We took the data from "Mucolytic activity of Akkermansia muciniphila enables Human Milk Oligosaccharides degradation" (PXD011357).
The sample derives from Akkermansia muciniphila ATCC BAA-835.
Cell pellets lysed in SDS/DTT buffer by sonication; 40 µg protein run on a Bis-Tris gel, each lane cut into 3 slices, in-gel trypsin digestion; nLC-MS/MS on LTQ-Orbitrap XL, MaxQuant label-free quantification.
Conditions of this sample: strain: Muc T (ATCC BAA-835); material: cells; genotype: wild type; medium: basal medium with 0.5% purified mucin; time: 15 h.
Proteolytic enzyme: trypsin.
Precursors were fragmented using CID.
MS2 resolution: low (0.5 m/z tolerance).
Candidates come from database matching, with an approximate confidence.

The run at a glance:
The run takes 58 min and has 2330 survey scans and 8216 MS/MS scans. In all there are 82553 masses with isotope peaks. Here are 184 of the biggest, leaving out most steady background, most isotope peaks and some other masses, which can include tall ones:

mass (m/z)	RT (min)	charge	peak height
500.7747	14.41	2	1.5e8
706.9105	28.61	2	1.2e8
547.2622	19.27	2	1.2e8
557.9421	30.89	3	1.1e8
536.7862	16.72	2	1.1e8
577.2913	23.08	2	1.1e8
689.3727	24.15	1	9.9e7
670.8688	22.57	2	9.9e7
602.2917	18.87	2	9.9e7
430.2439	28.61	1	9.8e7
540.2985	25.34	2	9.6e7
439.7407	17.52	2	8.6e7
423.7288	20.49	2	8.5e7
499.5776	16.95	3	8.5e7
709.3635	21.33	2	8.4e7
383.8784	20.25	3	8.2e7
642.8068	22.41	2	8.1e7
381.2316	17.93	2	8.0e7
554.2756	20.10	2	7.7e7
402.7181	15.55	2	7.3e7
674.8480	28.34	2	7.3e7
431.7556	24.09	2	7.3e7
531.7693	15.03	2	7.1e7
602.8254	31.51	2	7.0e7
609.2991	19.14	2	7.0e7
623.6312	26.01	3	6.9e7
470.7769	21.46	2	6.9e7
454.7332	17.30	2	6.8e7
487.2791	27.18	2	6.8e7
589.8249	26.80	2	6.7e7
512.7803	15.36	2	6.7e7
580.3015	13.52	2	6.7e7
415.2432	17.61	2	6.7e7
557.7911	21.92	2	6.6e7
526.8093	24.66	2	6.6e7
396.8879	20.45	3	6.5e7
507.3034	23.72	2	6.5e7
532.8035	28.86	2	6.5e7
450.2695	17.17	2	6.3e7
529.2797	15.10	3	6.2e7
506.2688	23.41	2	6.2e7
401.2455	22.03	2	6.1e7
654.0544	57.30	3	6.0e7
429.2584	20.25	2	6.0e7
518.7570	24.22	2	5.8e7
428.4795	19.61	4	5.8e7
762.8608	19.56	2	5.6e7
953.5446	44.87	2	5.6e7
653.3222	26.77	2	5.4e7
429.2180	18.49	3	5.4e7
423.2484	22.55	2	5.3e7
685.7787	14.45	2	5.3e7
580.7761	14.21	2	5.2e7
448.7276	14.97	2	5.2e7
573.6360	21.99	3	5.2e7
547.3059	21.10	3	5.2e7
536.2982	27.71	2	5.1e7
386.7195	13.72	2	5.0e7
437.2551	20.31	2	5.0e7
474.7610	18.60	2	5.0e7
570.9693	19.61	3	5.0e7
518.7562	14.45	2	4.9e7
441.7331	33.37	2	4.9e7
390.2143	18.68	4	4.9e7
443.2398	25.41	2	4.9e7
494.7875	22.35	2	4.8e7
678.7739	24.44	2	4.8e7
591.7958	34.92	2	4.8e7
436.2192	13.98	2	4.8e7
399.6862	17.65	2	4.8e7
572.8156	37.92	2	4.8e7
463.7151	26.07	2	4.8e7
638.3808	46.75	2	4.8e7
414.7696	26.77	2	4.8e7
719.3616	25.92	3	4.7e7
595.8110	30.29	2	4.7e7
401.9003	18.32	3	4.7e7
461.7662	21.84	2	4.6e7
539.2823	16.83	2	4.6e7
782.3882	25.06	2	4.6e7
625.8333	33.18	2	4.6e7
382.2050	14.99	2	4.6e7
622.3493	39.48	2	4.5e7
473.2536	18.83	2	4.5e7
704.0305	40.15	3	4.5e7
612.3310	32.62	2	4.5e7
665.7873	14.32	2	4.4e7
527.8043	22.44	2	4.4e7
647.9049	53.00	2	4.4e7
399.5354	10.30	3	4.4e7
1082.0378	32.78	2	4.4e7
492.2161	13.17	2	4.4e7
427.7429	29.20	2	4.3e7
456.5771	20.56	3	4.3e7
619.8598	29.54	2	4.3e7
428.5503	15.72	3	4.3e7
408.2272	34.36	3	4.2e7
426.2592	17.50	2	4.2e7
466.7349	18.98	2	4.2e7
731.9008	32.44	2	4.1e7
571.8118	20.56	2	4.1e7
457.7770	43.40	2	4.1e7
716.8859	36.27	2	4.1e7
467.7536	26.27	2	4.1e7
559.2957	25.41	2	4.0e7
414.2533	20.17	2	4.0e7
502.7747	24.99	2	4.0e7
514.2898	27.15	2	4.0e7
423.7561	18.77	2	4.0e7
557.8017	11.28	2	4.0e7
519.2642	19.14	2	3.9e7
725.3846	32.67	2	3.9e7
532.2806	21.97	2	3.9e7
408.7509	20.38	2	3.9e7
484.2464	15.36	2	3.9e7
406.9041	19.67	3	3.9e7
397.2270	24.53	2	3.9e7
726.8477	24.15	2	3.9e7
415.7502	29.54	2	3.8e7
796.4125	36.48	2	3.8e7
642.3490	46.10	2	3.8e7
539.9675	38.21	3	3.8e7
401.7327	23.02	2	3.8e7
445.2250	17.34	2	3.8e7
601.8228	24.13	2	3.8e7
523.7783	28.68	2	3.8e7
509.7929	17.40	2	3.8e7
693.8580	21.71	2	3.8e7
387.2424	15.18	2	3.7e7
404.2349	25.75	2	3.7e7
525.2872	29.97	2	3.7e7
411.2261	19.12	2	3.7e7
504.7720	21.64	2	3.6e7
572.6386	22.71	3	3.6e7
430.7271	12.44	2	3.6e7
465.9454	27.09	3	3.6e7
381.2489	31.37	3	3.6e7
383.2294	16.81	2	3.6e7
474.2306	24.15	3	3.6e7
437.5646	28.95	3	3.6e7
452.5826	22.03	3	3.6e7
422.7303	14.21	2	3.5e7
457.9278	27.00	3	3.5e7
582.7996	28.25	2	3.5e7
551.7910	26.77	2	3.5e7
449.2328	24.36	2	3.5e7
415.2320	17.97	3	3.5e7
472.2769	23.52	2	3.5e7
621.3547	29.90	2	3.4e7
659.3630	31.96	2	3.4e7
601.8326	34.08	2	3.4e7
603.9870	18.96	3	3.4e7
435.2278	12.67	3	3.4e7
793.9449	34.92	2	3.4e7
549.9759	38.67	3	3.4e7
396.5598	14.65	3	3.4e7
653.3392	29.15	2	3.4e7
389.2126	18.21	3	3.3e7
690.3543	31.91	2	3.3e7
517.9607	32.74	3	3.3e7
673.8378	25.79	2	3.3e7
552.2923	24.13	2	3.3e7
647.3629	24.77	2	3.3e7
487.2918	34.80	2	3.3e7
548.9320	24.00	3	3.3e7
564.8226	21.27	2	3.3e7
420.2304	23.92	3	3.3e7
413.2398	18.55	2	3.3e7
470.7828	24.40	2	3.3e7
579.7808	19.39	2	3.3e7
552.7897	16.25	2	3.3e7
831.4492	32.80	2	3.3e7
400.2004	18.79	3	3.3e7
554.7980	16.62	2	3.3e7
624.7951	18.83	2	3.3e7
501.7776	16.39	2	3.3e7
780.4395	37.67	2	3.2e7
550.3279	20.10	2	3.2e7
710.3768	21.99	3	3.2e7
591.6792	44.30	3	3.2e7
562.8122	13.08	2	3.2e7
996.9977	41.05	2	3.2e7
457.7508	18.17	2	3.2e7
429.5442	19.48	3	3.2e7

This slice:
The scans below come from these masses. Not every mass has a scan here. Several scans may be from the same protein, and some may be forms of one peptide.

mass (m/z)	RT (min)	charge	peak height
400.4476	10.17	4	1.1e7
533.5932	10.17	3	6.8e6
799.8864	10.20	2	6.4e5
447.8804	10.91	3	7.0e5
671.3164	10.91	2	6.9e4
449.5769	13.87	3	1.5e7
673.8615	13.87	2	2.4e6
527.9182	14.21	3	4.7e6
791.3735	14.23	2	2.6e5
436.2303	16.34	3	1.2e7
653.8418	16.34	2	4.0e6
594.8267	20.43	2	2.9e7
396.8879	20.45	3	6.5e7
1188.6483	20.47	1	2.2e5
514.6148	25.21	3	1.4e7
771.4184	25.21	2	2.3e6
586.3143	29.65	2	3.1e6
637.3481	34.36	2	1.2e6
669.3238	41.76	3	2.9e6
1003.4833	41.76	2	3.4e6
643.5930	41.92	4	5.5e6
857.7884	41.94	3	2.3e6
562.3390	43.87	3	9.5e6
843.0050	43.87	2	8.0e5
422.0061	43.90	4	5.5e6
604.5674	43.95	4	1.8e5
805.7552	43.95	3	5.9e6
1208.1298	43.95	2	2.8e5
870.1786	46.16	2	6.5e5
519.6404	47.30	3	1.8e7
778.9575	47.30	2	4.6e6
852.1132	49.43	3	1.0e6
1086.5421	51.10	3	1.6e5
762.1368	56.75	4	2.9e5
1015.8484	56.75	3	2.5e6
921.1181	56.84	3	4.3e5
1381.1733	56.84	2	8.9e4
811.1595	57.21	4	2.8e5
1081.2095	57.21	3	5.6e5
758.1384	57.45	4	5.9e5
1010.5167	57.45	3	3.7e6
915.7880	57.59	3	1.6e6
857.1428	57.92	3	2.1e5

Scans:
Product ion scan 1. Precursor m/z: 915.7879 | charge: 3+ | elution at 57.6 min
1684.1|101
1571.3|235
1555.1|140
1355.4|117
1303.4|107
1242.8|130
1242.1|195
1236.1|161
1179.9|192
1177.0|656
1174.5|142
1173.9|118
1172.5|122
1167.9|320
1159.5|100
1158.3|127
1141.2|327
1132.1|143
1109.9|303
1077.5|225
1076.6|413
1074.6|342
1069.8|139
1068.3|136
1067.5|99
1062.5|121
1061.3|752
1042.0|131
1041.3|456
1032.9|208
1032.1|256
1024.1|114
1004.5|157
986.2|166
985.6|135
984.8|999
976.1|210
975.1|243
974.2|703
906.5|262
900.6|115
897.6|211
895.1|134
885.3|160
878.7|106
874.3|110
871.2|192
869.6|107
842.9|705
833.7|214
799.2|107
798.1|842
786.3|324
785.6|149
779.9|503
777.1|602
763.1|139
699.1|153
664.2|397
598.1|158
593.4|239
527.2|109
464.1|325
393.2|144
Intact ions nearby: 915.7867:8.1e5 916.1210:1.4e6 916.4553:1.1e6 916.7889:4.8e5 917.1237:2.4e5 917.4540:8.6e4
Marked peaks:
393.2: y3 +MDK
464.1: y4 +A
664.2: y6 +AE
777.1: y7 +I
1004.5: y9 +NI
1061.3: y10 +G
1174.5: y11 +I
1303.4: y12 +E
895.1: y16(2+)
974.2: y18(2+) +SA
1024.1: y19(2+) +V
1074.6: y20(2+) +T
1109.9: y21(2+) +A
527.2: b5
598.1: b6 +A
699.1: b7 +T
798.1: b8 +V
885.3: b9 +S
786.3: b15(2+)
842.9: b16(2+) +I
871.2: b17(2+) +G
984.8: b19(2+) +NI
1041.3: b20(2+) +I
1076.6: b21(2+) +A
1141.2: b22(2+) +E
1177.0: b23(2+) +A
833.7: b16-18(2+)
1167.9: b23-18(2+)
799.2: b8 iso1
Candidate: EVAQVATVSANWDAEIGNIIAEAMDK
Estimated confidence: confident, 99%
Alternatives: -

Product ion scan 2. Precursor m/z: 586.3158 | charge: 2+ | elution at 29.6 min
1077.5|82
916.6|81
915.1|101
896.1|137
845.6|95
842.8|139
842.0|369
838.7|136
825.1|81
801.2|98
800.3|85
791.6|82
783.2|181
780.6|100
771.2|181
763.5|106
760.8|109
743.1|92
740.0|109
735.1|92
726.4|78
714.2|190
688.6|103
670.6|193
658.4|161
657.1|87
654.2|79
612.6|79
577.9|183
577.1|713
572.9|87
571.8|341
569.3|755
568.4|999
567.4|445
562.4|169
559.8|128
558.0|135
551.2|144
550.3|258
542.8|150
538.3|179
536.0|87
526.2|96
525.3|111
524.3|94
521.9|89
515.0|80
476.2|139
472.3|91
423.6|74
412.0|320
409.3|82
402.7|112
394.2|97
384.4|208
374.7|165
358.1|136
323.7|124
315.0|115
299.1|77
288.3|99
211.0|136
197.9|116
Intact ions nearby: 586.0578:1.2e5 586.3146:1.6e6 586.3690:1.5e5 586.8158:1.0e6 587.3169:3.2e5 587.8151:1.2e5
Marked peaks:
476.2: y4
825.1: b7
Candidate: RHSTITEATR
Estimated confidence: possible, 45%
Alternatives: anything else [possible, 55%]

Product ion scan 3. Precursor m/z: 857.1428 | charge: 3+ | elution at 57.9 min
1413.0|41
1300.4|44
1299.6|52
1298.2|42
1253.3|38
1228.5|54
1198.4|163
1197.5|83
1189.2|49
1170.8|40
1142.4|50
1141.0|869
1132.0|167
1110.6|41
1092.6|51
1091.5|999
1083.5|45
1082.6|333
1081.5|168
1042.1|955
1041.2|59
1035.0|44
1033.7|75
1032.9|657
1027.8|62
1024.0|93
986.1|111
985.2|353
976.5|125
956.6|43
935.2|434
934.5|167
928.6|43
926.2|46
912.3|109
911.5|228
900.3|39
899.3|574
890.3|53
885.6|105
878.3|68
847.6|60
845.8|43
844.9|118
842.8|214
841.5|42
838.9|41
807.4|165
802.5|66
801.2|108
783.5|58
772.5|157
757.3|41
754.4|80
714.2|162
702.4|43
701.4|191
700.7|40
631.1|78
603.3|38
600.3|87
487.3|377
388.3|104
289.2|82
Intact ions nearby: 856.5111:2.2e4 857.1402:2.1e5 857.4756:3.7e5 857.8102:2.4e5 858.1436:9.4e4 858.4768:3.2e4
Marked peaks:
289.2: y2 +NR
388.3: y3 +V
487.3: y4 +V
600.3: y5 +L
701.4: y6 +T
772.5: y7 +A
885.6: y8 +L
757.3: b7
714.2: b13(2+)
807.4: b15(2+) +GE
842.8: b16(2+) +A
899.3: b17(2+) +L
935.2: b18(2+) +A
985.2: b19(2+) +T
1042.1: b20(2+) +L
1091.5: b21(2+) +V
1141.0: b22(2+) +V
1198.4: b23(2+) +N
754.4: y7-18
841.5: y16-18(2+)
976.5: b19-18(2+)
1082.6: b21-18(2+)
1132.0: b22-18(2+)
1189.2: b23-18(2+)
702.4: y6 iso1
Candidate: SGRPFLVIAEDIEGEALATLVVNR
Estimated confidence: probable, 90%
Alternatives: -

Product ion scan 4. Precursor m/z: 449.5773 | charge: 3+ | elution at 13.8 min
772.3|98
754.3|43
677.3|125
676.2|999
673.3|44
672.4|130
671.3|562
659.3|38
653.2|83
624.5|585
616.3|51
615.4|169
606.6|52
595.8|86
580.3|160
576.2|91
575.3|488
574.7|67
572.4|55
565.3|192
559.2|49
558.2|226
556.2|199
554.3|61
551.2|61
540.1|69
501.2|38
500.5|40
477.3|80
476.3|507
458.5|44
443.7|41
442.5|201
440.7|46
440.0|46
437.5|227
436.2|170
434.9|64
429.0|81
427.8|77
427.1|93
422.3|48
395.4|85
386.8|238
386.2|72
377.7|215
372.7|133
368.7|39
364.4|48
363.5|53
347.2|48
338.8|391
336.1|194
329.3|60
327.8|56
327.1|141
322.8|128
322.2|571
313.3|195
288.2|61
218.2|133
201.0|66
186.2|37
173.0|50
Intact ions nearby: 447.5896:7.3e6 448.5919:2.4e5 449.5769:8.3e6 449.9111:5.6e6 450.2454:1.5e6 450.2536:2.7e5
Marked peaks:
218.2: y2 +AK
347.2: y3 +E
476.3: y4 +E
575.3: y5 +V
676.2: y6 +T
338.8: y6(2+)
395.4: y7(2+) +I
595.8: y11(2+)
624.5: y12(2+) +G
558.2: b6
671.3: b7 +I
336.1: b7(2+)
386.8: b8(2+) +T
436.2: b9(2+) +V
565.3: b11(2+) +EE
659.3: y6-17
615.4: y12-18(2+)
327.1: b7-18(2+)
377.7: b8-18(2+)
556.2: b11-18(2+)
477.3: y4 iso1
559.2: b6 iso1
576.2: y5 iso1
672.4: b7 iso1
677.3: y6 iso1
Candidate: VGKDGTITVEEAK
Estimated confidence: confident, 99%
Alternatives: -

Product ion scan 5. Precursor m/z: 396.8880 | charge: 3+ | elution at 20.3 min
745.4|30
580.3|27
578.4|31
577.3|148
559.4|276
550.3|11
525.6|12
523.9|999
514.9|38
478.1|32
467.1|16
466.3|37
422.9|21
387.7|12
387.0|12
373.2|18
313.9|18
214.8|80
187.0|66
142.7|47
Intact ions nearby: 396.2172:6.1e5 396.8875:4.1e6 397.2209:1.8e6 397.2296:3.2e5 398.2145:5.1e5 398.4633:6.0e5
Marked peaks:
745.4: y6
422.9: y7(2+) +V
466.3: y8(2+) +S
523.9: y9(2+) +D
559.4: y10(2+) +A
514.9: y9-18(2+)
Candidate: AADSVVEELKK
Estimated confidence: confident, 99%
Alternatives: -

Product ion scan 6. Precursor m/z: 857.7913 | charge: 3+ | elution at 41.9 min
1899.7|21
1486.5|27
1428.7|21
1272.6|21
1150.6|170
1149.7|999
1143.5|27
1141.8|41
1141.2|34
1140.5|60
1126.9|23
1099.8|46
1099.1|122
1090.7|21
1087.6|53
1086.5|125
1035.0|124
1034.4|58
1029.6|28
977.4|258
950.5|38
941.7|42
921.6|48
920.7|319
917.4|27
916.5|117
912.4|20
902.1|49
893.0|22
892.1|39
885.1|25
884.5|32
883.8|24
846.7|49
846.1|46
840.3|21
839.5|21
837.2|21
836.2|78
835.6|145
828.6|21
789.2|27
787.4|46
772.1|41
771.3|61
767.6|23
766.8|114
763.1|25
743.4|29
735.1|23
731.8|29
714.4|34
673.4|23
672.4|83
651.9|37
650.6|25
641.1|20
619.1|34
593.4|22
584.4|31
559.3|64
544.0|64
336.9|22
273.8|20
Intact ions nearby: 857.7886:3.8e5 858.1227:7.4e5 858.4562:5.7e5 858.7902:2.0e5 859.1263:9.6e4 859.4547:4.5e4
Marked peaks:
559.3: y5
672.4: y6 +L
787.4: y7 +D
916.5: y8 +E
1029.6: y9 +I
1086.5: y10 +G
593.4: y11(2+) +V
650.6: y12(2+) +N
1428.7: y13 +E
835.6: y15(2+) +KL
892.1: y16(2+) +I
920.7: y17(2+) +G
977.4: y18(2+) +L
1035.0: y19(2+) +D
1099.1: y20(2+) +E
1149.7: y21(2+) +T
766.8: y21(3+)
789.2: b7
1143.5: b10 +IKL
1272.6: b11 +E
743.4: b13(2+) +NV
828.6: b15(2+) +GI
950.5: b17(2+) +ED
584.4: y11-18(2+)
714.4: b6-18
673.4: y6 iso1
917.4: y8 iso1
1087.6: y10 iso1
Candidate: C[+57.0215]ITEDLGIKLENVGIEDLGQAKR
Estimated confidence: confident, 99%
Alternatives: -

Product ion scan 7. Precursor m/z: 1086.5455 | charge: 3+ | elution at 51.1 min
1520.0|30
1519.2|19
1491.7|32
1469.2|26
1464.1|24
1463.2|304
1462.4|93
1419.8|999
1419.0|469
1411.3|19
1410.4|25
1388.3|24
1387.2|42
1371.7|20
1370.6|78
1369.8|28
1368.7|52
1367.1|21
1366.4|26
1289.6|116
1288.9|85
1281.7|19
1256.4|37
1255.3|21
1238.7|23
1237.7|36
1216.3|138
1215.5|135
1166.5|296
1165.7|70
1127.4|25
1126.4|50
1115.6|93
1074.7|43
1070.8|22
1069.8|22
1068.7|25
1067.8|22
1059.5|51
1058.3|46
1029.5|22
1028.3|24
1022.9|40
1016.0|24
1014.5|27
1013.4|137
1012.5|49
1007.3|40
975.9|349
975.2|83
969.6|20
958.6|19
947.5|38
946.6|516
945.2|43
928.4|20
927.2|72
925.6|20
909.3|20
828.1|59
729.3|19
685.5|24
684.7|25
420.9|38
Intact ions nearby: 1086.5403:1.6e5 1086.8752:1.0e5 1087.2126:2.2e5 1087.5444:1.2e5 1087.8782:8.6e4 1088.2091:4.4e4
Marked peaks:
1012.5: y8
1126.4: y9 +N
1368.7: y11 +LE
684.7: y11(2+)
1022.9: y17(2+)
1058.3: y18(2+) +A
1115.6: y19(2+) +N
1166.5: y20(2+) +T
1215.5: y21(2+) +V
1289.6: y22(2+) +F
1370.6: y23(2+) +Y
1419.0: y24(2+) +P
946.6: y24(3+)
1462.4: y25(2+) +S
975.9: y25(3+)
1013.4: y26(3+) +L
420.9: b4
828.1: b7 +PYF
927.2: b8 +V
1028.3: b9 +T
945.2: b17(2+)
1491.7: b26(2+)
909.3: b8-18
928.4: b8 iso1
1127.4: y9 iso1
1369.8: y11 iso1
Candidate: GYLSPYFVTNAETM[+15.9949]EAVLENPYILIHEK
Estimated confidence: confident, 99%
Alternatives: -

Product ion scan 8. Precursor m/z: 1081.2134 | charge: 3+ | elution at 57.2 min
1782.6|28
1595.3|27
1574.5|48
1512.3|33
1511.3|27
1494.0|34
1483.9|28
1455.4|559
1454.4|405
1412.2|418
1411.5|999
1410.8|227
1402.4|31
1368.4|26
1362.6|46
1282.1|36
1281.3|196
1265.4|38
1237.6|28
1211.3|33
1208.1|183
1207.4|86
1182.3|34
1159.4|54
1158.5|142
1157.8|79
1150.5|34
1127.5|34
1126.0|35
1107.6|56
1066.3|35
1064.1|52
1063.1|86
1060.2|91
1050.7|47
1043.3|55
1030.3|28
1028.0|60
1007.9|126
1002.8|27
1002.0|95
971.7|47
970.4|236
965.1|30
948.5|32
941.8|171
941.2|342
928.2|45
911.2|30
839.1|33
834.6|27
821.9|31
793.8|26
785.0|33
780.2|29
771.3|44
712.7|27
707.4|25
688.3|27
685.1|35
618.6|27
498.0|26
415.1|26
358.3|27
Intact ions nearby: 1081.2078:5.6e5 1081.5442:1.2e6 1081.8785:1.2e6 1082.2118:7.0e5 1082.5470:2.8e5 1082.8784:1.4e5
Against scan 7, this peptide measures about 16.00 Da lighter. Shared peaks include scan 7's y11(2+). Moved by the same mass, divided by the ion's charge: that scan's b26(2+) to 1483.9, y18(2+) to 1050.7, y19(2+) to 1107.6, y20(2+) to 1158.5, y22(2+) to 1281.3.
Marked peaks:
685.1: y11(2+)
834.6: y14(2+) +EAV
1050.7: y18(2+)
1107.6: y19(2+) +N
1158.5: y20(2+) +T
1208.1: y21(2+) +V
1281.3: y22(2+) +F
1411.5: y24(2+) +PY
941.2: y24(3+)
1454.4: y25(2+) +S
970.4: y25(3+)
1511.3: y26(2+) +L
1007.9: y26(3+)
1483.9: b26(2+)
1237.6: y10-18
1002.0: y26-18(3+)
Candidate: GYLSPYFVTNAETMEAVLENPYILIHEK
Estimated confidence: probable, 90%
Alternatives: -

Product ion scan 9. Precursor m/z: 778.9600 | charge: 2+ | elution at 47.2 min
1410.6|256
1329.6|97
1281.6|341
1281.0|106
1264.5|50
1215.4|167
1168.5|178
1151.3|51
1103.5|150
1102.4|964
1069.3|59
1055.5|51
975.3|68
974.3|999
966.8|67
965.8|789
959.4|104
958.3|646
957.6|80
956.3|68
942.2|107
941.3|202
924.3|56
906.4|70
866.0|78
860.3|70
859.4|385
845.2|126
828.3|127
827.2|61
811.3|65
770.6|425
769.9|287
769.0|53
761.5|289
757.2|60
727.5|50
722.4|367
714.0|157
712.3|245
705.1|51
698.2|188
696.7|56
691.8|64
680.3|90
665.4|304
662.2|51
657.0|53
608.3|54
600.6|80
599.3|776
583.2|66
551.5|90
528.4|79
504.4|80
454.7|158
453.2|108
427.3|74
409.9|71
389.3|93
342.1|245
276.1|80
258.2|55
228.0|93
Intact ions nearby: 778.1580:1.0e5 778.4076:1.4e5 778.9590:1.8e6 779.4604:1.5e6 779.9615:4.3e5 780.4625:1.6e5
Marked peaks:
276.1: y2 +EK
389.3: y3 +L
599.3: y5 +PL
712.3: y6 +L
859.4: y7 +F
974.3: y8 +D
1102.4: y9 +K
551.5: y9(2+)
1215.4: y10 +L
608.3: y10(2+)
1329.6: y11 +N
665.4: y11(2+)
722.4: y12(2+) +N
228.0: b2 +IN
342.1: b3 +N
583.2: b5 +LK
698.2: b6 +D
845.2: b7 +F
958.3: b8 +L
1055.5: b9 +P
1168.5: b10 +L
1281.6: b11 +L
1410.6: b12 +E
956.3: y8-18
680.3: b6-18
827.2: b7-18
828.3: b7-17
941.3: b8-17
1264.5: b11-17
427.3: a4
769.9: p-18(2+)
770.6: p-17(2+)
860.3: y7 iso1
942.2: b8-17 iso1
959.4: b8 iso1
975.3: y8 iso1
1103.5: y9 iso1
Candidate: INNLKDFLPLLEK
Estimated confidence: confident, 99%
Alternatives: -

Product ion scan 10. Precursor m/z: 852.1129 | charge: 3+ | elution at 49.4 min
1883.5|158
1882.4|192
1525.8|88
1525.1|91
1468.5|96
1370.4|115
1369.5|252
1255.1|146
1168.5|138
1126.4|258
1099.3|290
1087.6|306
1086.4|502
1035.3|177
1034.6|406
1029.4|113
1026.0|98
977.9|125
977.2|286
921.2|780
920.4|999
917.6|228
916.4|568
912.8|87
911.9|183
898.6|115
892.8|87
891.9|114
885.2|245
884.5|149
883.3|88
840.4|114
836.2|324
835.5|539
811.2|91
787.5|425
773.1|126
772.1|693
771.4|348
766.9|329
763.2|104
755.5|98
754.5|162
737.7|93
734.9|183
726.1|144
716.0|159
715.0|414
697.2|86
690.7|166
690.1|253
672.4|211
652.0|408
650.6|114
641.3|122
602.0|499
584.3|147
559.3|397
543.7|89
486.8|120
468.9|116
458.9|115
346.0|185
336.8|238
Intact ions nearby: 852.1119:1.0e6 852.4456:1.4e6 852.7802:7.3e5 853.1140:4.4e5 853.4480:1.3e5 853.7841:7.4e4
Compared with scan 6, the neutral mass is about 17.04 Da lighter. The peaks in common include that scan's y12(2+), y15(2+), y16(2+), y17(2+), y18(2+), y19(2+), y20(2+) and y21(3+). Shifted by that mass, divided by the ion's charge: that scan's b7 to 772.1, b13(2+) to 734.9.
Marked peaks:
559.3: y5
672.4: y6 +L
336.8: y6(2+)
787.5: y7 +D
916.4: y8 +E
1029.4: y9 +I
1086.4: y10 +G
543.7: y10(2+)
650.6: y12(2+) +NV
771.4: y14(2+) +LE
835.5: y15(2+) +K
891.9: y16(2+) +I
920.4: y17(2+) +G
977.2: y18(2+) +L
652.0: y18(3+)
1034.6: y19(2+) +D
690.1: y19(3+)
1099.3: y20(2+) +E
766.9: y21(3+) +T
486.8: b4
602.0: b5 +D
772.1: b7 +LG
885.2: b8 +I
1369.5: b12
1468.5: b13 +V
734.9: b13(2+)
1525.8: b14 +G
763.2: b14(2+)
884.5: b16(2+) +IE
641.3: y12-18(2+)
468.9: b4-18
697.2: b6-18
458.9: y8(2+) or a4
715.0: y13(2+) or b6
811.2: b15-17(2+) or b15-18(2+)
1126.4: b10 or b21(2+)
773.1: b7 iso1
917.6: y8 iso1
1087.6: y10 iso1
1370.4: b12 iso1
Candidate: C[+39.9949]ITEDLGIKLENVGIEDLGQAKR
Estimated confidence: likely, 70%
Alternatives: anything else [unlikely, 30%]

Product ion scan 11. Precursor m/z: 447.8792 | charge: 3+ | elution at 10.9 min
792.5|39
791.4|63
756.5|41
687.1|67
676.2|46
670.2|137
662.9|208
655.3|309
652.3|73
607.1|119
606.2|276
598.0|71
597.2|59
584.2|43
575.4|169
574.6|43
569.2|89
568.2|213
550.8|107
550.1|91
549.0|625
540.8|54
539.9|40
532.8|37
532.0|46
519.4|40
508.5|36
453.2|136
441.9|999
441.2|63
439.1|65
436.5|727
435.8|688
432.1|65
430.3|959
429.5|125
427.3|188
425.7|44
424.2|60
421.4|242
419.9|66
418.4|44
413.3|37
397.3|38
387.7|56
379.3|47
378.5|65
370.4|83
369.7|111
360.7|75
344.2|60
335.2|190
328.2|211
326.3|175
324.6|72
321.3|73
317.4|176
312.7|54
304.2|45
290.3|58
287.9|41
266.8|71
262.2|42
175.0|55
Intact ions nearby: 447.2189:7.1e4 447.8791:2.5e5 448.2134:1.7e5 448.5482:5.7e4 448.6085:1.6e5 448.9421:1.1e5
Marked peaks:
175.0: y1 +R
453.2: y3 +YD
568.2: y4 +D
655.3: y5 +S
328.2: y5(2+)
429.5: y7(2+) +TT
550.8: y9(2+) +KD
369.7: y6-18(2+)
335.2: b6-18(2+)
436.5: b8-18(2+)
575.4: b10-18(2+)
441.9: p-18(3+)
569.2: y4 iso1
Candidate: QIKDTTSDYDR
Estimated confidence: probable, 90%
Alternatives: -

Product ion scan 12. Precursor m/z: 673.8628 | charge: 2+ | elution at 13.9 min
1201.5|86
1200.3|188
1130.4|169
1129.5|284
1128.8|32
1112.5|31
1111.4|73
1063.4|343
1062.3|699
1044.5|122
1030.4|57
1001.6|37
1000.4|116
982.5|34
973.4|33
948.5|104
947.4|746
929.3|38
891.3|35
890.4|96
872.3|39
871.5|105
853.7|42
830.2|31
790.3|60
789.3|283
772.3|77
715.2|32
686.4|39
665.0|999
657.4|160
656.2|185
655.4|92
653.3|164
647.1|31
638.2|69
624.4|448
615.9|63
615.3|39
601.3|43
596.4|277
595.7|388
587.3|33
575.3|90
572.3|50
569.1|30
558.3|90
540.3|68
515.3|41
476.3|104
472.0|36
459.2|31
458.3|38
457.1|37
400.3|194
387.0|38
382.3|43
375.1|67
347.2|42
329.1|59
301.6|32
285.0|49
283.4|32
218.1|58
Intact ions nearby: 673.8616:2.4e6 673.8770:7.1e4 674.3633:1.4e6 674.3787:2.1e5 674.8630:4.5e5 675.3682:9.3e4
The same neutral mass as scan 4, at another charge and at about the same time. Shared peaks include that scan's b6, y2, y3, y4, y5, y11(2+) and y12(2+).
Marked peaks:
218.1: y2 +AK
347.2: y3 +E
476.3: y4 +E
575.3: y5 +V
789.3: y7 +IT
890.4: y8 +T
947.4: y9 +G
1062.3: y10 +D
595.7: y11(2+) +K
624.4: y12(2+) +G
285.0: b3 +VGK
400.3: b4 +D
457.1: b5 +G
558.3: b6 +T
871.5: b9 +ITV
1000.4: b10 +E
1129.5: b11 +E
1200.3: b12 +A
329.1: y3-18
929.3: y9-18
1044.5: y10-18
382.3: b4-18
540.3: b6-18
653.3: b7-18
982.5: b10-18
1111.4: b11-18
665.0: p-18(2+)
790.3: y7 iso1
891.3: y8 iso1
948.5: y9 iso1
1001.6: b10 iso1
1063.4: y10 iso1
1130.4: b11 iso1
Candidate: VGKDGTITVEEAK
Estimated confidence: confident, 99%
Alternatives: -

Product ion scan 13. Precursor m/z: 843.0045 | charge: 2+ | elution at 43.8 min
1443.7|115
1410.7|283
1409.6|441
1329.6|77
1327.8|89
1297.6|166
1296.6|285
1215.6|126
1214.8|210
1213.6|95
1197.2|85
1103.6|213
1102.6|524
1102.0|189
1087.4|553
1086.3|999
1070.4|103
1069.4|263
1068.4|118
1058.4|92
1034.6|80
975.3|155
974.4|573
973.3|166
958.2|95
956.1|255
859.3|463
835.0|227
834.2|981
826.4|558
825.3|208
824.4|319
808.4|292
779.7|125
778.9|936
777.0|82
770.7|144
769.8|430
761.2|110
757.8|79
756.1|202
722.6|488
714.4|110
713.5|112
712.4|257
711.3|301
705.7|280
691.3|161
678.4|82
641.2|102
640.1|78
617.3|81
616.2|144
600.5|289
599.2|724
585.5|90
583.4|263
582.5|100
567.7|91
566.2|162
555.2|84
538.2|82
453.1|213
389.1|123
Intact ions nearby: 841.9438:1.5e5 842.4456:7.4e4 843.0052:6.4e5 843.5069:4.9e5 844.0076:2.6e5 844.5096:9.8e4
Relative to scan 9, this peptide measures about 128.09 Da heavier. Shared peaks include scan 9's y3, y5, y7, y8, y9, y11 and y12(2+). Shifted by that mass: scan 9's b5 to 711.3 (b6 here), b6 to 826.4 (b7 here), b7 to 973.3 (b8 here), b8 to 1086.3 (b9 here), b10 to 1296.6 (b11 here).
Marked peaks:
389.1: y3 +LEK
599.2: y5 +PL
859.3: y7 +FL
974.4: y8 +D
1102.6: y9 +K
1329.6: y11 +NL
1443.7: y12 +N
722.6: y12(2+)
778.9: y13(2+) +I
583.4: b5
711.3: b6 +K
826.4: b7 +D
973.3: b8 +F
1086.3: b9 +L
1296.6: b11 +PL
1409.6: b12 +L
453.1: b4-17
566.2: b5-17
808.4: b7-18
1068.4: b9-18
1069.4: b9-17
555.2: a5
769.8: b13(2+) or y13-18(2+)
834.2: p-18(2+)
975.3: y8 iso1
1070.4: b9-17 iso1
1087.4: b9 iso1
1103.6: y9 iso1
1297.6: b11 iso1
1410.7: b12 iso1
Candidate: KINNLKDFLPLLEK
Estimated confidence: confident, 99%
Alternatives: -

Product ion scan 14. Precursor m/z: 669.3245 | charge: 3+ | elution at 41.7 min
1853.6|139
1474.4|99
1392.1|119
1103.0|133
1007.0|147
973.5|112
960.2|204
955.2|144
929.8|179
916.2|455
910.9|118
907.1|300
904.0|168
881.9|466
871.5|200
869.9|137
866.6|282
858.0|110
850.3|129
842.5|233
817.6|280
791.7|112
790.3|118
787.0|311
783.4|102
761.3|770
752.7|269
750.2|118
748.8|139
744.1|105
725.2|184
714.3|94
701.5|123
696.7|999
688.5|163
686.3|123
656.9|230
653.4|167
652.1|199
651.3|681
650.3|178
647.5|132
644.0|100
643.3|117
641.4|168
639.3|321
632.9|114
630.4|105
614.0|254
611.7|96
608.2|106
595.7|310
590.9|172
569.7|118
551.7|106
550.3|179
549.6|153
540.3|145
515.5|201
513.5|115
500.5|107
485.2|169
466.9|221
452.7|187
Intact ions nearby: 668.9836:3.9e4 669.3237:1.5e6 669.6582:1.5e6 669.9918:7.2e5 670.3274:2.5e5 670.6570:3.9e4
Marked peaks:
515.5: y4
643.3: y6 +GA
790.3: y7 +M[+15.9949]
452.7: y8(2+) +N
590.9: y10(2+) +FE
639.3: y11(2+) +P
696.7: y12(2+) +D
761.3: y13(2+) +E
881.9: y15(2+) +EL
485.2: b4
973.5: b8
551.7: b9(2+) +E
916.2: b16(2+)
630.4: y11-18(2+)
858.0: b15-18(2+)
Candidate: EIELEDPFENM[+15.9949]GAQLVR
Estimated confidence: confident, 99%
Alternatives: -

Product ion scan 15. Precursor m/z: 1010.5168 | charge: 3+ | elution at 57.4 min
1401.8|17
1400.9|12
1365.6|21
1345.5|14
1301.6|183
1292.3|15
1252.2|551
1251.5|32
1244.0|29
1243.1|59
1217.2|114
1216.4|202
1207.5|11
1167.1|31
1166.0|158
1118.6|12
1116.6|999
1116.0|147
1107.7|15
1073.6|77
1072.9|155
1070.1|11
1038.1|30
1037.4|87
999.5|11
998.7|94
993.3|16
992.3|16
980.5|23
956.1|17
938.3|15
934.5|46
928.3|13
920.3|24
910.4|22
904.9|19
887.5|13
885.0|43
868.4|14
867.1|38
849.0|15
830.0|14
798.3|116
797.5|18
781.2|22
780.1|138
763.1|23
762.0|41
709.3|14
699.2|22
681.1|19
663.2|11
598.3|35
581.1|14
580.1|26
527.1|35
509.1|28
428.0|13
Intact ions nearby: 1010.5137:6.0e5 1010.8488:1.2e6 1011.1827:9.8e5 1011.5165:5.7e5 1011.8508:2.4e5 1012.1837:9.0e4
Relative to scan 1, the neutral mass is about 284.19 Da heavier. The peaks in common include scan 1's b5, b6, b7 and b8. Moved by the same mass, divided by the ion's charge: that scan's y16(2+) to 1037.4 (y19(2+) here), y18(2+) to 1116.6 (y21(2+) here), y19(2+) to 1166.0 (y22(2+) here), y20(2+) to 1216.4 (y23(2+) here), y21(2+) to 1252.2 (y24(2+) here).
Marked peaks:
980.5: y18(2+)
1037.4: y19(2+) +N
1072.9: y20(2+) +A
1116.6: y21(2+) +S
1166.0: y22(2+) +V
1216.4: y23(2+) +T
1252.2: y24(2+) +A
1301.6: y25(2+) +V
1365.6: y26(2+) +Q
934.5: y27(3+) +A
527.1: b5
598.3: b6 +A
699.2: b7 +T
798.3: b8 +V
509.1: b5-18
580.1: b6-18
780.1: b8-18
781.2: b8-18 iso1
Candidate: EVAQVATVSANWDAEIGNIIAEAMDKVGK
Estimated confidence: probable, 90%
Alternatives: -

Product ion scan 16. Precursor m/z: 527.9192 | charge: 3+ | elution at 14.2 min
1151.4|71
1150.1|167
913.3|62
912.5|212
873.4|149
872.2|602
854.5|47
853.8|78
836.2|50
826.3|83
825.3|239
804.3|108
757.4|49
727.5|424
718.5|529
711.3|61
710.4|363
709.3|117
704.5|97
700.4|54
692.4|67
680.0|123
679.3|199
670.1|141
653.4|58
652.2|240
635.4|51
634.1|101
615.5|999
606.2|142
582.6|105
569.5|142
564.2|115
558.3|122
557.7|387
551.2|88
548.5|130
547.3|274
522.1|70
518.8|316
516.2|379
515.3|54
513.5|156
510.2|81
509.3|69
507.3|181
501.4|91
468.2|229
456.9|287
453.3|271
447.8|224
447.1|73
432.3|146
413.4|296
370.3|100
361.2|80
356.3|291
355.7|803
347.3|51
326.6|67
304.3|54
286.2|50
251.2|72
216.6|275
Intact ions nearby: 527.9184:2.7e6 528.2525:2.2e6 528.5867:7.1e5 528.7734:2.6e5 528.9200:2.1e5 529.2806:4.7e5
Marked peaks:
432.3: y3 +REK
216.6: y3(2+)
547.3: y4 +D
710.4: y5 +Y
355.7: y5(2+)
825.3: y6 +D
413.4: y6(2+)
912.5: y7 +S
456.9: y7(2+)
507.3: y8(2+) +T
557.7: y9(2+) +T
615.5: y10(2+) +D
679.3: y11(2+) +K
453.3: y11(3+)
468.2: b4
757.4: b7 +TTS
872.2: b8 +D
718.5: b12(2+)
692.4: y5-18
606.2: y10-18(2+)
551.2: b5-18
652.2: b6-18
326.6: b6-18(2+)
370.3: b7-18(2+)
509.3: b9-18(2+)
709.3: b12-18(2+)
522.1: p-18(3+)
711.3: y5 iso1
826.3: y6 iso1
913.3: y7 iso1
Candidate: [-17.0265]-QIKDTTSDYDREK
Estimated confidence: confident, 99%
Alternatives: -

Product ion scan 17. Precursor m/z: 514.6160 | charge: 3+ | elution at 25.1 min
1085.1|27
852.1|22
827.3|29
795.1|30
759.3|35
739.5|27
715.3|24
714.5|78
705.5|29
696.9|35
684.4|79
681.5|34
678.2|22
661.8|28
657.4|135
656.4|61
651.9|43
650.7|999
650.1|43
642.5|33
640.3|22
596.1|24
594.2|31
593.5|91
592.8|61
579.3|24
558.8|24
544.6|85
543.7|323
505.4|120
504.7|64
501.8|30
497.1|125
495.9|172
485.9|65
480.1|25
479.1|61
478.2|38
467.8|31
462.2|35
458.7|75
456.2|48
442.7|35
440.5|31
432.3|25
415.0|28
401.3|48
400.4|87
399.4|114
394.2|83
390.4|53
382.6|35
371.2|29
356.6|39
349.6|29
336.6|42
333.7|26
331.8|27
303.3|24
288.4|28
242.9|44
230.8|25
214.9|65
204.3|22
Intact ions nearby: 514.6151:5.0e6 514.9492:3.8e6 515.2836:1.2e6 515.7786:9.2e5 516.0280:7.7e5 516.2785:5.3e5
Marked peaks:
303.3: y2 +KR
394.2: y7(2+)
458.7: y8(2+) +E
543.7: y10(2+) +GI
593.5: y11(2+) +V
650.7: y12(2+) +N
456.2: b4
684.4: b13(2+)
Candidate: LENVGIEDLGQAKR
Estimated confidence: confident, 99%
Alternatives: -

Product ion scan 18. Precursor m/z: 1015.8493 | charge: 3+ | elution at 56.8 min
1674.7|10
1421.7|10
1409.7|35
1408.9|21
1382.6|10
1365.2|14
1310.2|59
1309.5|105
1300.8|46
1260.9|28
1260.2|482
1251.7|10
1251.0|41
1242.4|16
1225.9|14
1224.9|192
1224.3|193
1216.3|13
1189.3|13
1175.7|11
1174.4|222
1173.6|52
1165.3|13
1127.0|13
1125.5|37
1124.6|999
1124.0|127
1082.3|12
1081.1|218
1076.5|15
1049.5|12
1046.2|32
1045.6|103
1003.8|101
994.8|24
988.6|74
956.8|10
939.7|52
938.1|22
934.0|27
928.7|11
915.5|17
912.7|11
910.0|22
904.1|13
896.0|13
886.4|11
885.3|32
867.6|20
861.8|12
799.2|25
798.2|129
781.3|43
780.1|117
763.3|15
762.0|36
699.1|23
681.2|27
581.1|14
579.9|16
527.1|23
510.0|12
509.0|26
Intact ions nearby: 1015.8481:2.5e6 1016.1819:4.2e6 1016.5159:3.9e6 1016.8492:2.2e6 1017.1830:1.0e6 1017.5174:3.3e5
Against scan 15, the neutral mass is about 16.00 Da heavier. Recurring here: that scan's b5 and b8. Moved by the same mass, divided by the ion's charge: scan 15's y18(2+) to 988.6, y19(2+) to 1045.6, y20(2+) to 1081.1, y21(2+) to 1124.6, y22(2+) to 1174.4.
Marked peaks:
988.6: y18(2+)
1045.6: y19(2+) +N
1081.1: y20(2+) +A
1124.6: y21(2+) +S
1174.4: y22(2+) +V
1224.3: y23(2+) +T
1260.2: y24(2+) +A
1309.5: y25(2+) +V
1409.7: y27(2+) +AQ
527.1: b5
798.2: b8 +ATV
885.3: b9 +S
1173.6: y11-17
1300.8: y25-18(2+)
799.2: b8 iso1
886.4: b9 iso1
Candidate: EVAQVATVSANWDAEIGNIIAEAM[+15.9949]DKVGK
Estimated confidence: probable, 90%
Alternatives: -

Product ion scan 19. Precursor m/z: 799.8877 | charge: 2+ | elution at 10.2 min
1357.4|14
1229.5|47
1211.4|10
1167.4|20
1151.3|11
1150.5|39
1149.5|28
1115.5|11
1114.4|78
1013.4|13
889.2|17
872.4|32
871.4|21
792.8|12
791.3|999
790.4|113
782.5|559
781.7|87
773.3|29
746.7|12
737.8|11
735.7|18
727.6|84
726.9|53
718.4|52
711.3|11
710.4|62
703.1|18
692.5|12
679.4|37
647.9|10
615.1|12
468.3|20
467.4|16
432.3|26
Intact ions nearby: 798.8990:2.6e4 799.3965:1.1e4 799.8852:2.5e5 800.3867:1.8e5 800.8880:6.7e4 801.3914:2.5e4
Against scan 16, the neutral mass is about 17.03 Da heavier. Recurring here: scan 16's y3, y5 and y11(2+).
Marked peaks:
432.3: y3 +REK
710.4: y5 +YD
1114.4: y9
1229.5: y10 +D
679.4: y11(2+) +K
1167.4: b10
727.6: y12-17(2+)
468.3: b4-17
871.4: b8-18
872.4: b8-17
1149.5: b10-18
1150.5: b10-17
790.4: p-18(2+)
711.3: y5 iso1
1115.5: y9 iso1
1151.3: b10-17 iso1
Candidate: QIKDTTSDYDREK
Estimated confidence: confident, 99%
Alternatives: -

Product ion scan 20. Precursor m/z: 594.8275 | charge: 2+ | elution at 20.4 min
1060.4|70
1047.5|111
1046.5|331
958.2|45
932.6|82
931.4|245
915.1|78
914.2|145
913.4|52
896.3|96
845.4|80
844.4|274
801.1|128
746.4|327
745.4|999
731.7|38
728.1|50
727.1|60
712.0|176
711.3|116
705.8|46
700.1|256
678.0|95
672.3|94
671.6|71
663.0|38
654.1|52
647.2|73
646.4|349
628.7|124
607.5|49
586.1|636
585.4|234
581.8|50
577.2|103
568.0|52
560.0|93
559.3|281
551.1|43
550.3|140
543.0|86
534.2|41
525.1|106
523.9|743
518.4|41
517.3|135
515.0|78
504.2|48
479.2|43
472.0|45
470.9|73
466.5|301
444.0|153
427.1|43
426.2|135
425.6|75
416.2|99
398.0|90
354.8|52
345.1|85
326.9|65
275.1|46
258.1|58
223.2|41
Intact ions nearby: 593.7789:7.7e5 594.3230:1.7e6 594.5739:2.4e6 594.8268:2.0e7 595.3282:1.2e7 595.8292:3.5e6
The same neutral mass as scan 5, at another charge and at about the same time. Recurring here: scan 5's y6, y8(2+), y9(2+) and y10(2+).
Marked peaks:
275.1: y2 +KK
517.3: y4 +EL
646.4: y5 +E
745.4: y6 +V
844.4: y7 +V
931.4: y8 +S
466.5: y8(2+)
1046.5: y9 +D
523.9: y9(2+)
559.3: y10(2+) +A
345.1: b4
444.0: b5 +V
543.0: b6 +V
672.3: b7 +E
801.1: b8 +E
914.2: b9 +L
913.4: y8-18
550.3: y10-18(2+)
326.9: b4-18
426.2: b5-18
654.1: b7-18
896.3: b9-18
586.1: p-18(2+)
427.1: b5-18 iso1
518.4: y4 iso1
647.2: y5 iso1
746.4: y6 iso1
845.4: y7 iso1
915.1: b9 iso1
932.6: y8 iso1
1047.5: y9 iso1
Candidate: AADSVVEELKK
Estimated confidence: confident, 99%
Alternatives: -

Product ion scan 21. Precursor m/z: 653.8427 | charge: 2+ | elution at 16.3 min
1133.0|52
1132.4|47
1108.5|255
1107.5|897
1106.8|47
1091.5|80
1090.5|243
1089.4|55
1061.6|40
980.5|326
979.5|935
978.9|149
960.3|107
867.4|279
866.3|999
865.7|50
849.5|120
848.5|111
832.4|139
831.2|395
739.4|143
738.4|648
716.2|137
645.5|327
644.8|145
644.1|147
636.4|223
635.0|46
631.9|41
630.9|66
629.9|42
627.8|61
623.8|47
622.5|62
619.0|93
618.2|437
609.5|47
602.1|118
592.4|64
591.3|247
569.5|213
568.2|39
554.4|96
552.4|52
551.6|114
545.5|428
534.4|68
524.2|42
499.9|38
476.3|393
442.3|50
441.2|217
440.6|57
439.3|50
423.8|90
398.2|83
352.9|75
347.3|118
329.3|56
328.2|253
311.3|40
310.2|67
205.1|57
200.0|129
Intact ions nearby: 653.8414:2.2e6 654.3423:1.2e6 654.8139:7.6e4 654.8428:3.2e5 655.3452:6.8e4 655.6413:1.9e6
Marked peaks:
347.3: y3 +TAR
476.3: y4 +E
591.3: y5 +D
738.4: y6 +F
866.3: y7 +Q
979.5: y8 +I
1107.5: y9 +Q
554.4: y9(2+)
618.2: y10(2+) +K
200.0: b2 +AK
328.2: b3 +Q
441.2: b4 +I
569.5: b5 +Q
716.2: b6 +F
831.2: b7 +D
960.3: b8 +E
1061.6: b9 +T
1132.4: b10 +A
849.5: y7-17
1089.4: y9-18
1090.5: y9-17
545.5: y9-18(2+)
310.2: b3-18
644.8: p-18(2+)
442.3: b4 iso1
592.4: y5 iso1
739.4: y6 iso1
832.4: b7 iso1
867.4: y7 iso1
980.5: y8 iso1
1091.5: y9-17 iso1
1108.5: y9 iso1
Candidate: AKQIQFDETAR
Estimated confidence: confident, 99%
Alternatives: -

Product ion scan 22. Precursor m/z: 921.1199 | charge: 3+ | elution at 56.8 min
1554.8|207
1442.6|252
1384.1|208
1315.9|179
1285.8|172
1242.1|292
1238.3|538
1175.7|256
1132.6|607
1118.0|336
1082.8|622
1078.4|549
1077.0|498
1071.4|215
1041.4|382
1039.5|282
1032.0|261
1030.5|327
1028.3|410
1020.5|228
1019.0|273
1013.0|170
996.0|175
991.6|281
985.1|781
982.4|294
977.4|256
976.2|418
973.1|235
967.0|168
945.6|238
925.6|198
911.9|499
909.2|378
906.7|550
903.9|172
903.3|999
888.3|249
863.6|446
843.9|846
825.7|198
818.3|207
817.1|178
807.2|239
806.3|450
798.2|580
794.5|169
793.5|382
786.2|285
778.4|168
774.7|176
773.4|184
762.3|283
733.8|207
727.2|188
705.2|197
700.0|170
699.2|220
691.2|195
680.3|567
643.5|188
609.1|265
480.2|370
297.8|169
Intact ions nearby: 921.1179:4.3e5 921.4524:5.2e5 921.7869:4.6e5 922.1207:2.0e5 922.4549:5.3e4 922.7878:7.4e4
Compared with scan 1, the neutral mass is about 16.00 Da heavier. Recurring here: that scan's b7, b8, b19(2+), b20(2+) and b21(2+). Shifted by that mass, divided by the ion's charge: that scan's y4 to 480.2, y6 to 680.3, y7 to 793.5, y9 to 1020.5, y16(2+) to 903.3.
Marked peaks:
480.2: y4
609.1: y5 +E
680.3: y6 +A
793.5: y7 +I
906.7: y8 +I
1020.5: y9 +N
903.3: y16(2+)
982.4: y18(2+) +SA
1032.0: y19(2+) +V
1082.8: y20(2+) +T
1118.0: y21(2+) +A
699.2: b7
798.2: b8 +V
1442.6: b14
985.1: b19(2+)
1041.4: b20(2+) +I
1077.0: b21(2+) +A
976.2: b19-18(2+)
1132.6: b22-18(2+)
794.5: y7 iso1
Candidate: EVAQVATVSANWDAEIGNIIAEAM[+15.9949]DK
Estimated confidence: probable, 90%
Alternatives: -

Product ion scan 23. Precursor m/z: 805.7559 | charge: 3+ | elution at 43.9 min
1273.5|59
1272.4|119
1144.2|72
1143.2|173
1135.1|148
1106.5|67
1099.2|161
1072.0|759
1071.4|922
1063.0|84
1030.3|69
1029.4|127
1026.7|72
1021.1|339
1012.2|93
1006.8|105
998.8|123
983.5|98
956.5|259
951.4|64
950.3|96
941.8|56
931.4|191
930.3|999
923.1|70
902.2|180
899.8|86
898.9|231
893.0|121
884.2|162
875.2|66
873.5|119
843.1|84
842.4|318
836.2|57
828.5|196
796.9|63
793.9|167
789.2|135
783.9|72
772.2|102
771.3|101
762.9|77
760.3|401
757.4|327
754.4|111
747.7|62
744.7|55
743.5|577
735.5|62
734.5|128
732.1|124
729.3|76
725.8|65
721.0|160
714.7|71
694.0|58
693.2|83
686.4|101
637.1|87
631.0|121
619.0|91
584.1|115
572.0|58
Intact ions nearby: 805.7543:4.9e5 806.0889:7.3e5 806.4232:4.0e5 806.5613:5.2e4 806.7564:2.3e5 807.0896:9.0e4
Against scan 6, this peptide measures about 156.11 Da lighter. Shared peaks include scan 6's b7, b13(2+), b15(2+) and b17(2+). Moved by the same mass, divided by the ion's charge: scan 6's y7 to 631.0 (y6 here), y8 to 760.3 (y7 here), y9 to 873.5 (y8 here), y10 to 930.3 (y9 here), y15(2+) to 757.4 (y14(2+) here).
Marked peaks:
631.0: y6
760.3: y7 +E
873.5: y8 +I
930.3: y9 +G
1029.4: y10 +V
693.2: y13(2+) +LEN
757.4: y14(2+) +K
842.4: y16(2+) +GI
898.9: y17(2+) +L
956.5: y18(2+) +D
1021.1: y19(2+) +E
1071.4: y20(2+) +T
714.7: y20(3+)
619.0: b5
732.1: b6 +L
789.2: b7 +G
902.2: b8 +I
743.5: b13(2+)
828.5: b15(2+) +GI
893.0: b16(2+) +E
950.3: b17(2+) +D
1006.8: b18(2+) +L
1135.1: b21(2+) +GQA
734.5: b13-18(2+)
637.1: y12(2+) or b11(2+)
772.2: b14(2+) or b7-17
1272.4: y12 or b11
931.4: y9 iso1
Candidate: C[+57.0215]ITEDLGIKLENVGIEDLGQAK
Estimated confidence: confident, 99%
Alternatives: -

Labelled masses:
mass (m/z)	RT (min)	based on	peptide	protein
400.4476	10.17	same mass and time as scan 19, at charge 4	QIKDTTSDYDREK	groEL
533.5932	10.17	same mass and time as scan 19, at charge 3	QIKDTTSDYDREK	groEL
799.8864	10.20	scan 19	QIKDTTSDYDREK	groEL
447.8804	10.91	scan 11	QIKDTTSDYDR	groEL
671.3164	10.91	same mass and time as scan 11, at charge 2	QIKDTTSDYDR	groEL
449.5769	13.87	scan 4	VGKDGTITVEEAK	groEL
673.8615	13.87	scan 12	VGKDGTITVEEAK	groEL
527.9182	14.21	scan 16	[-17.0265]-QIKDTTSDYDREK	groEL
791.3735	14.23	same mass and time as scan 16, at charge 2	[-17.0265]-QIKDTTSDYDREK	groEL
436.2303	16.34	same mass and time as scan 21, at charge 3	AKQIQFDETAR	groEL
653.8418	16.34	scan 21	AKQIQFDETAR	groEL
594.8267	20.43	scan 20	AADSVVEELKK	groEL
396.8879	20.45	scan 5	AADSVVEELKK	groEL
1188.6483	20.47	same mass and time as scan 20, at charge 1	AADSVVEELKK	groEL
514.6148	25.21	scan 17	LENVGIEDLGQAKR	groEL
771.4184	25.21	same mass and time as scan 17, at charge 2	LENVGIEDLGQAKR	groEL
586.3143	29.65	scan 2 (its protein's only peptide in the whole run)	RHSTITEATR (only a guess)	MarR family transcriptional regulator (B2UPA2), if the peptide is right (rests on one peptide)
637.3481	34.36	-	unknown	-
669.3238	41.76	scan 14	EIELEDPFENM[+15.9949]GAQLVR	groEL
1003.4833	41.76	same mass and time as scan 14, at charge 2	EIELEDPFENM[+15.9949]GAQLVR	groEL
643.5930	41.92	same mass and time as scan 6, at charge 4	C[+57.0215]ITEDLGIKLENVGIEDLGQAKR	groEL
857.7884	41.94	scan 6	C[+57.0215]ITEDLGIKLENVGIEDLGQAKR	groEL
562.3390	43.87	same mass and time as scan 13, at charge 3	KINNLKDFLPLLEK	groEL
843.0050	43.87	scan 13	KINNLKDFLPLLEK	groEL
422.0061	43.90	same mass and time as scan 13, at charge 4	KINNLKDFLPLLEK	groEL
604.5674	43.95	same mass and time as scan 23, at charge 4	C[+57.0215]ITEDLGIKLENVGIEDLGQAK	groEL
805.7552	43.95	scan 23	C[+57.0215]ITEDLGIKLENVGIEDLGQAK	groEL
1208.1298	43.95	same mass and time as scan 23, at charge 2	C[+57.0215]ITEDLGIKLENVGIEDLGQAK	groEL
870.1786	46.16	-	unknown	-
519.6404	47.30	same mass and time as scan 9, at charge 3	INNLKDFLPLLEK	groEL
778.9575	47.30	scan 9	INNLKDFLPLLEK	groEL
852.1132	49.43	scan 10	C[+39.9949]ITEDLGIKLENVGIEDLGQAKR (uncertain)	groEL, if the peptide is right
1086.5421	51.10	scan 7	GYLSPYFVTNAETM[+15.9949]EAVLENPYILIHEK	groEL
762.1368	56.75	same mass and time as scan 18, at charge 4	EVAQVATVSANWDAEIGNIIAEAM[+15.9949]DKVGK	groEL
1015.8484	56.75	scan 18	EVAQVATVSANWDAEIGNIIAEAM[+15.9949]DKVGK	groEL
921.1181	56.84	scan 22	EVAQVATVSANWDAEIGNIIAEAM[+15.9949]DK	groEL
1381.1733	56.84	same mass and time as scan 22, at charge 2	EVAQVATVSANWDAEIGNIIAEAM[+15.9949]DK	groEL
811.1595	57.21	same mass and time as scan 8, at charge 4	GYLSPYFVTNAETMEAVLENPYILIHEK	groEL
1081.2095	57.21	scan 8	GYLSPYFVTNAETMEAVLENPYILIHEK	groEL
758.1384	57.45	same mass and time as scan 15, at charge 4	EVAQVATVSANWDAEIGNIIAEAMDKVGK	groEL
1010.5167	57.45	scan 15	EVAQVATVSANWDAEIGNIIAEAMDKVGK	groEL
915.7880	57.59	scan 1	EVAQVATVSANWDAEIGNIIAEAMDK	groEL
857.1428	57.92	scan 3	SGRPFLVIAEDIEGEALATLVVNR	groEL

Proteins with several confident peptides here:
- Scans 1, 3, 4, 5, 6, 7, 8, 9, 11, 12, 13, 14, 15, 16, 17, 18, 19, 20, 21, 22 and 23: 15 peptides of Chaperonin GroEL (groEL, B2UKV8). These scans cover residues 2-12, 58-74, 122-132, 142-180, 197-238, 242-265, 299-321 and 351-363 of its 550 residues. Scan 10 may belong here too.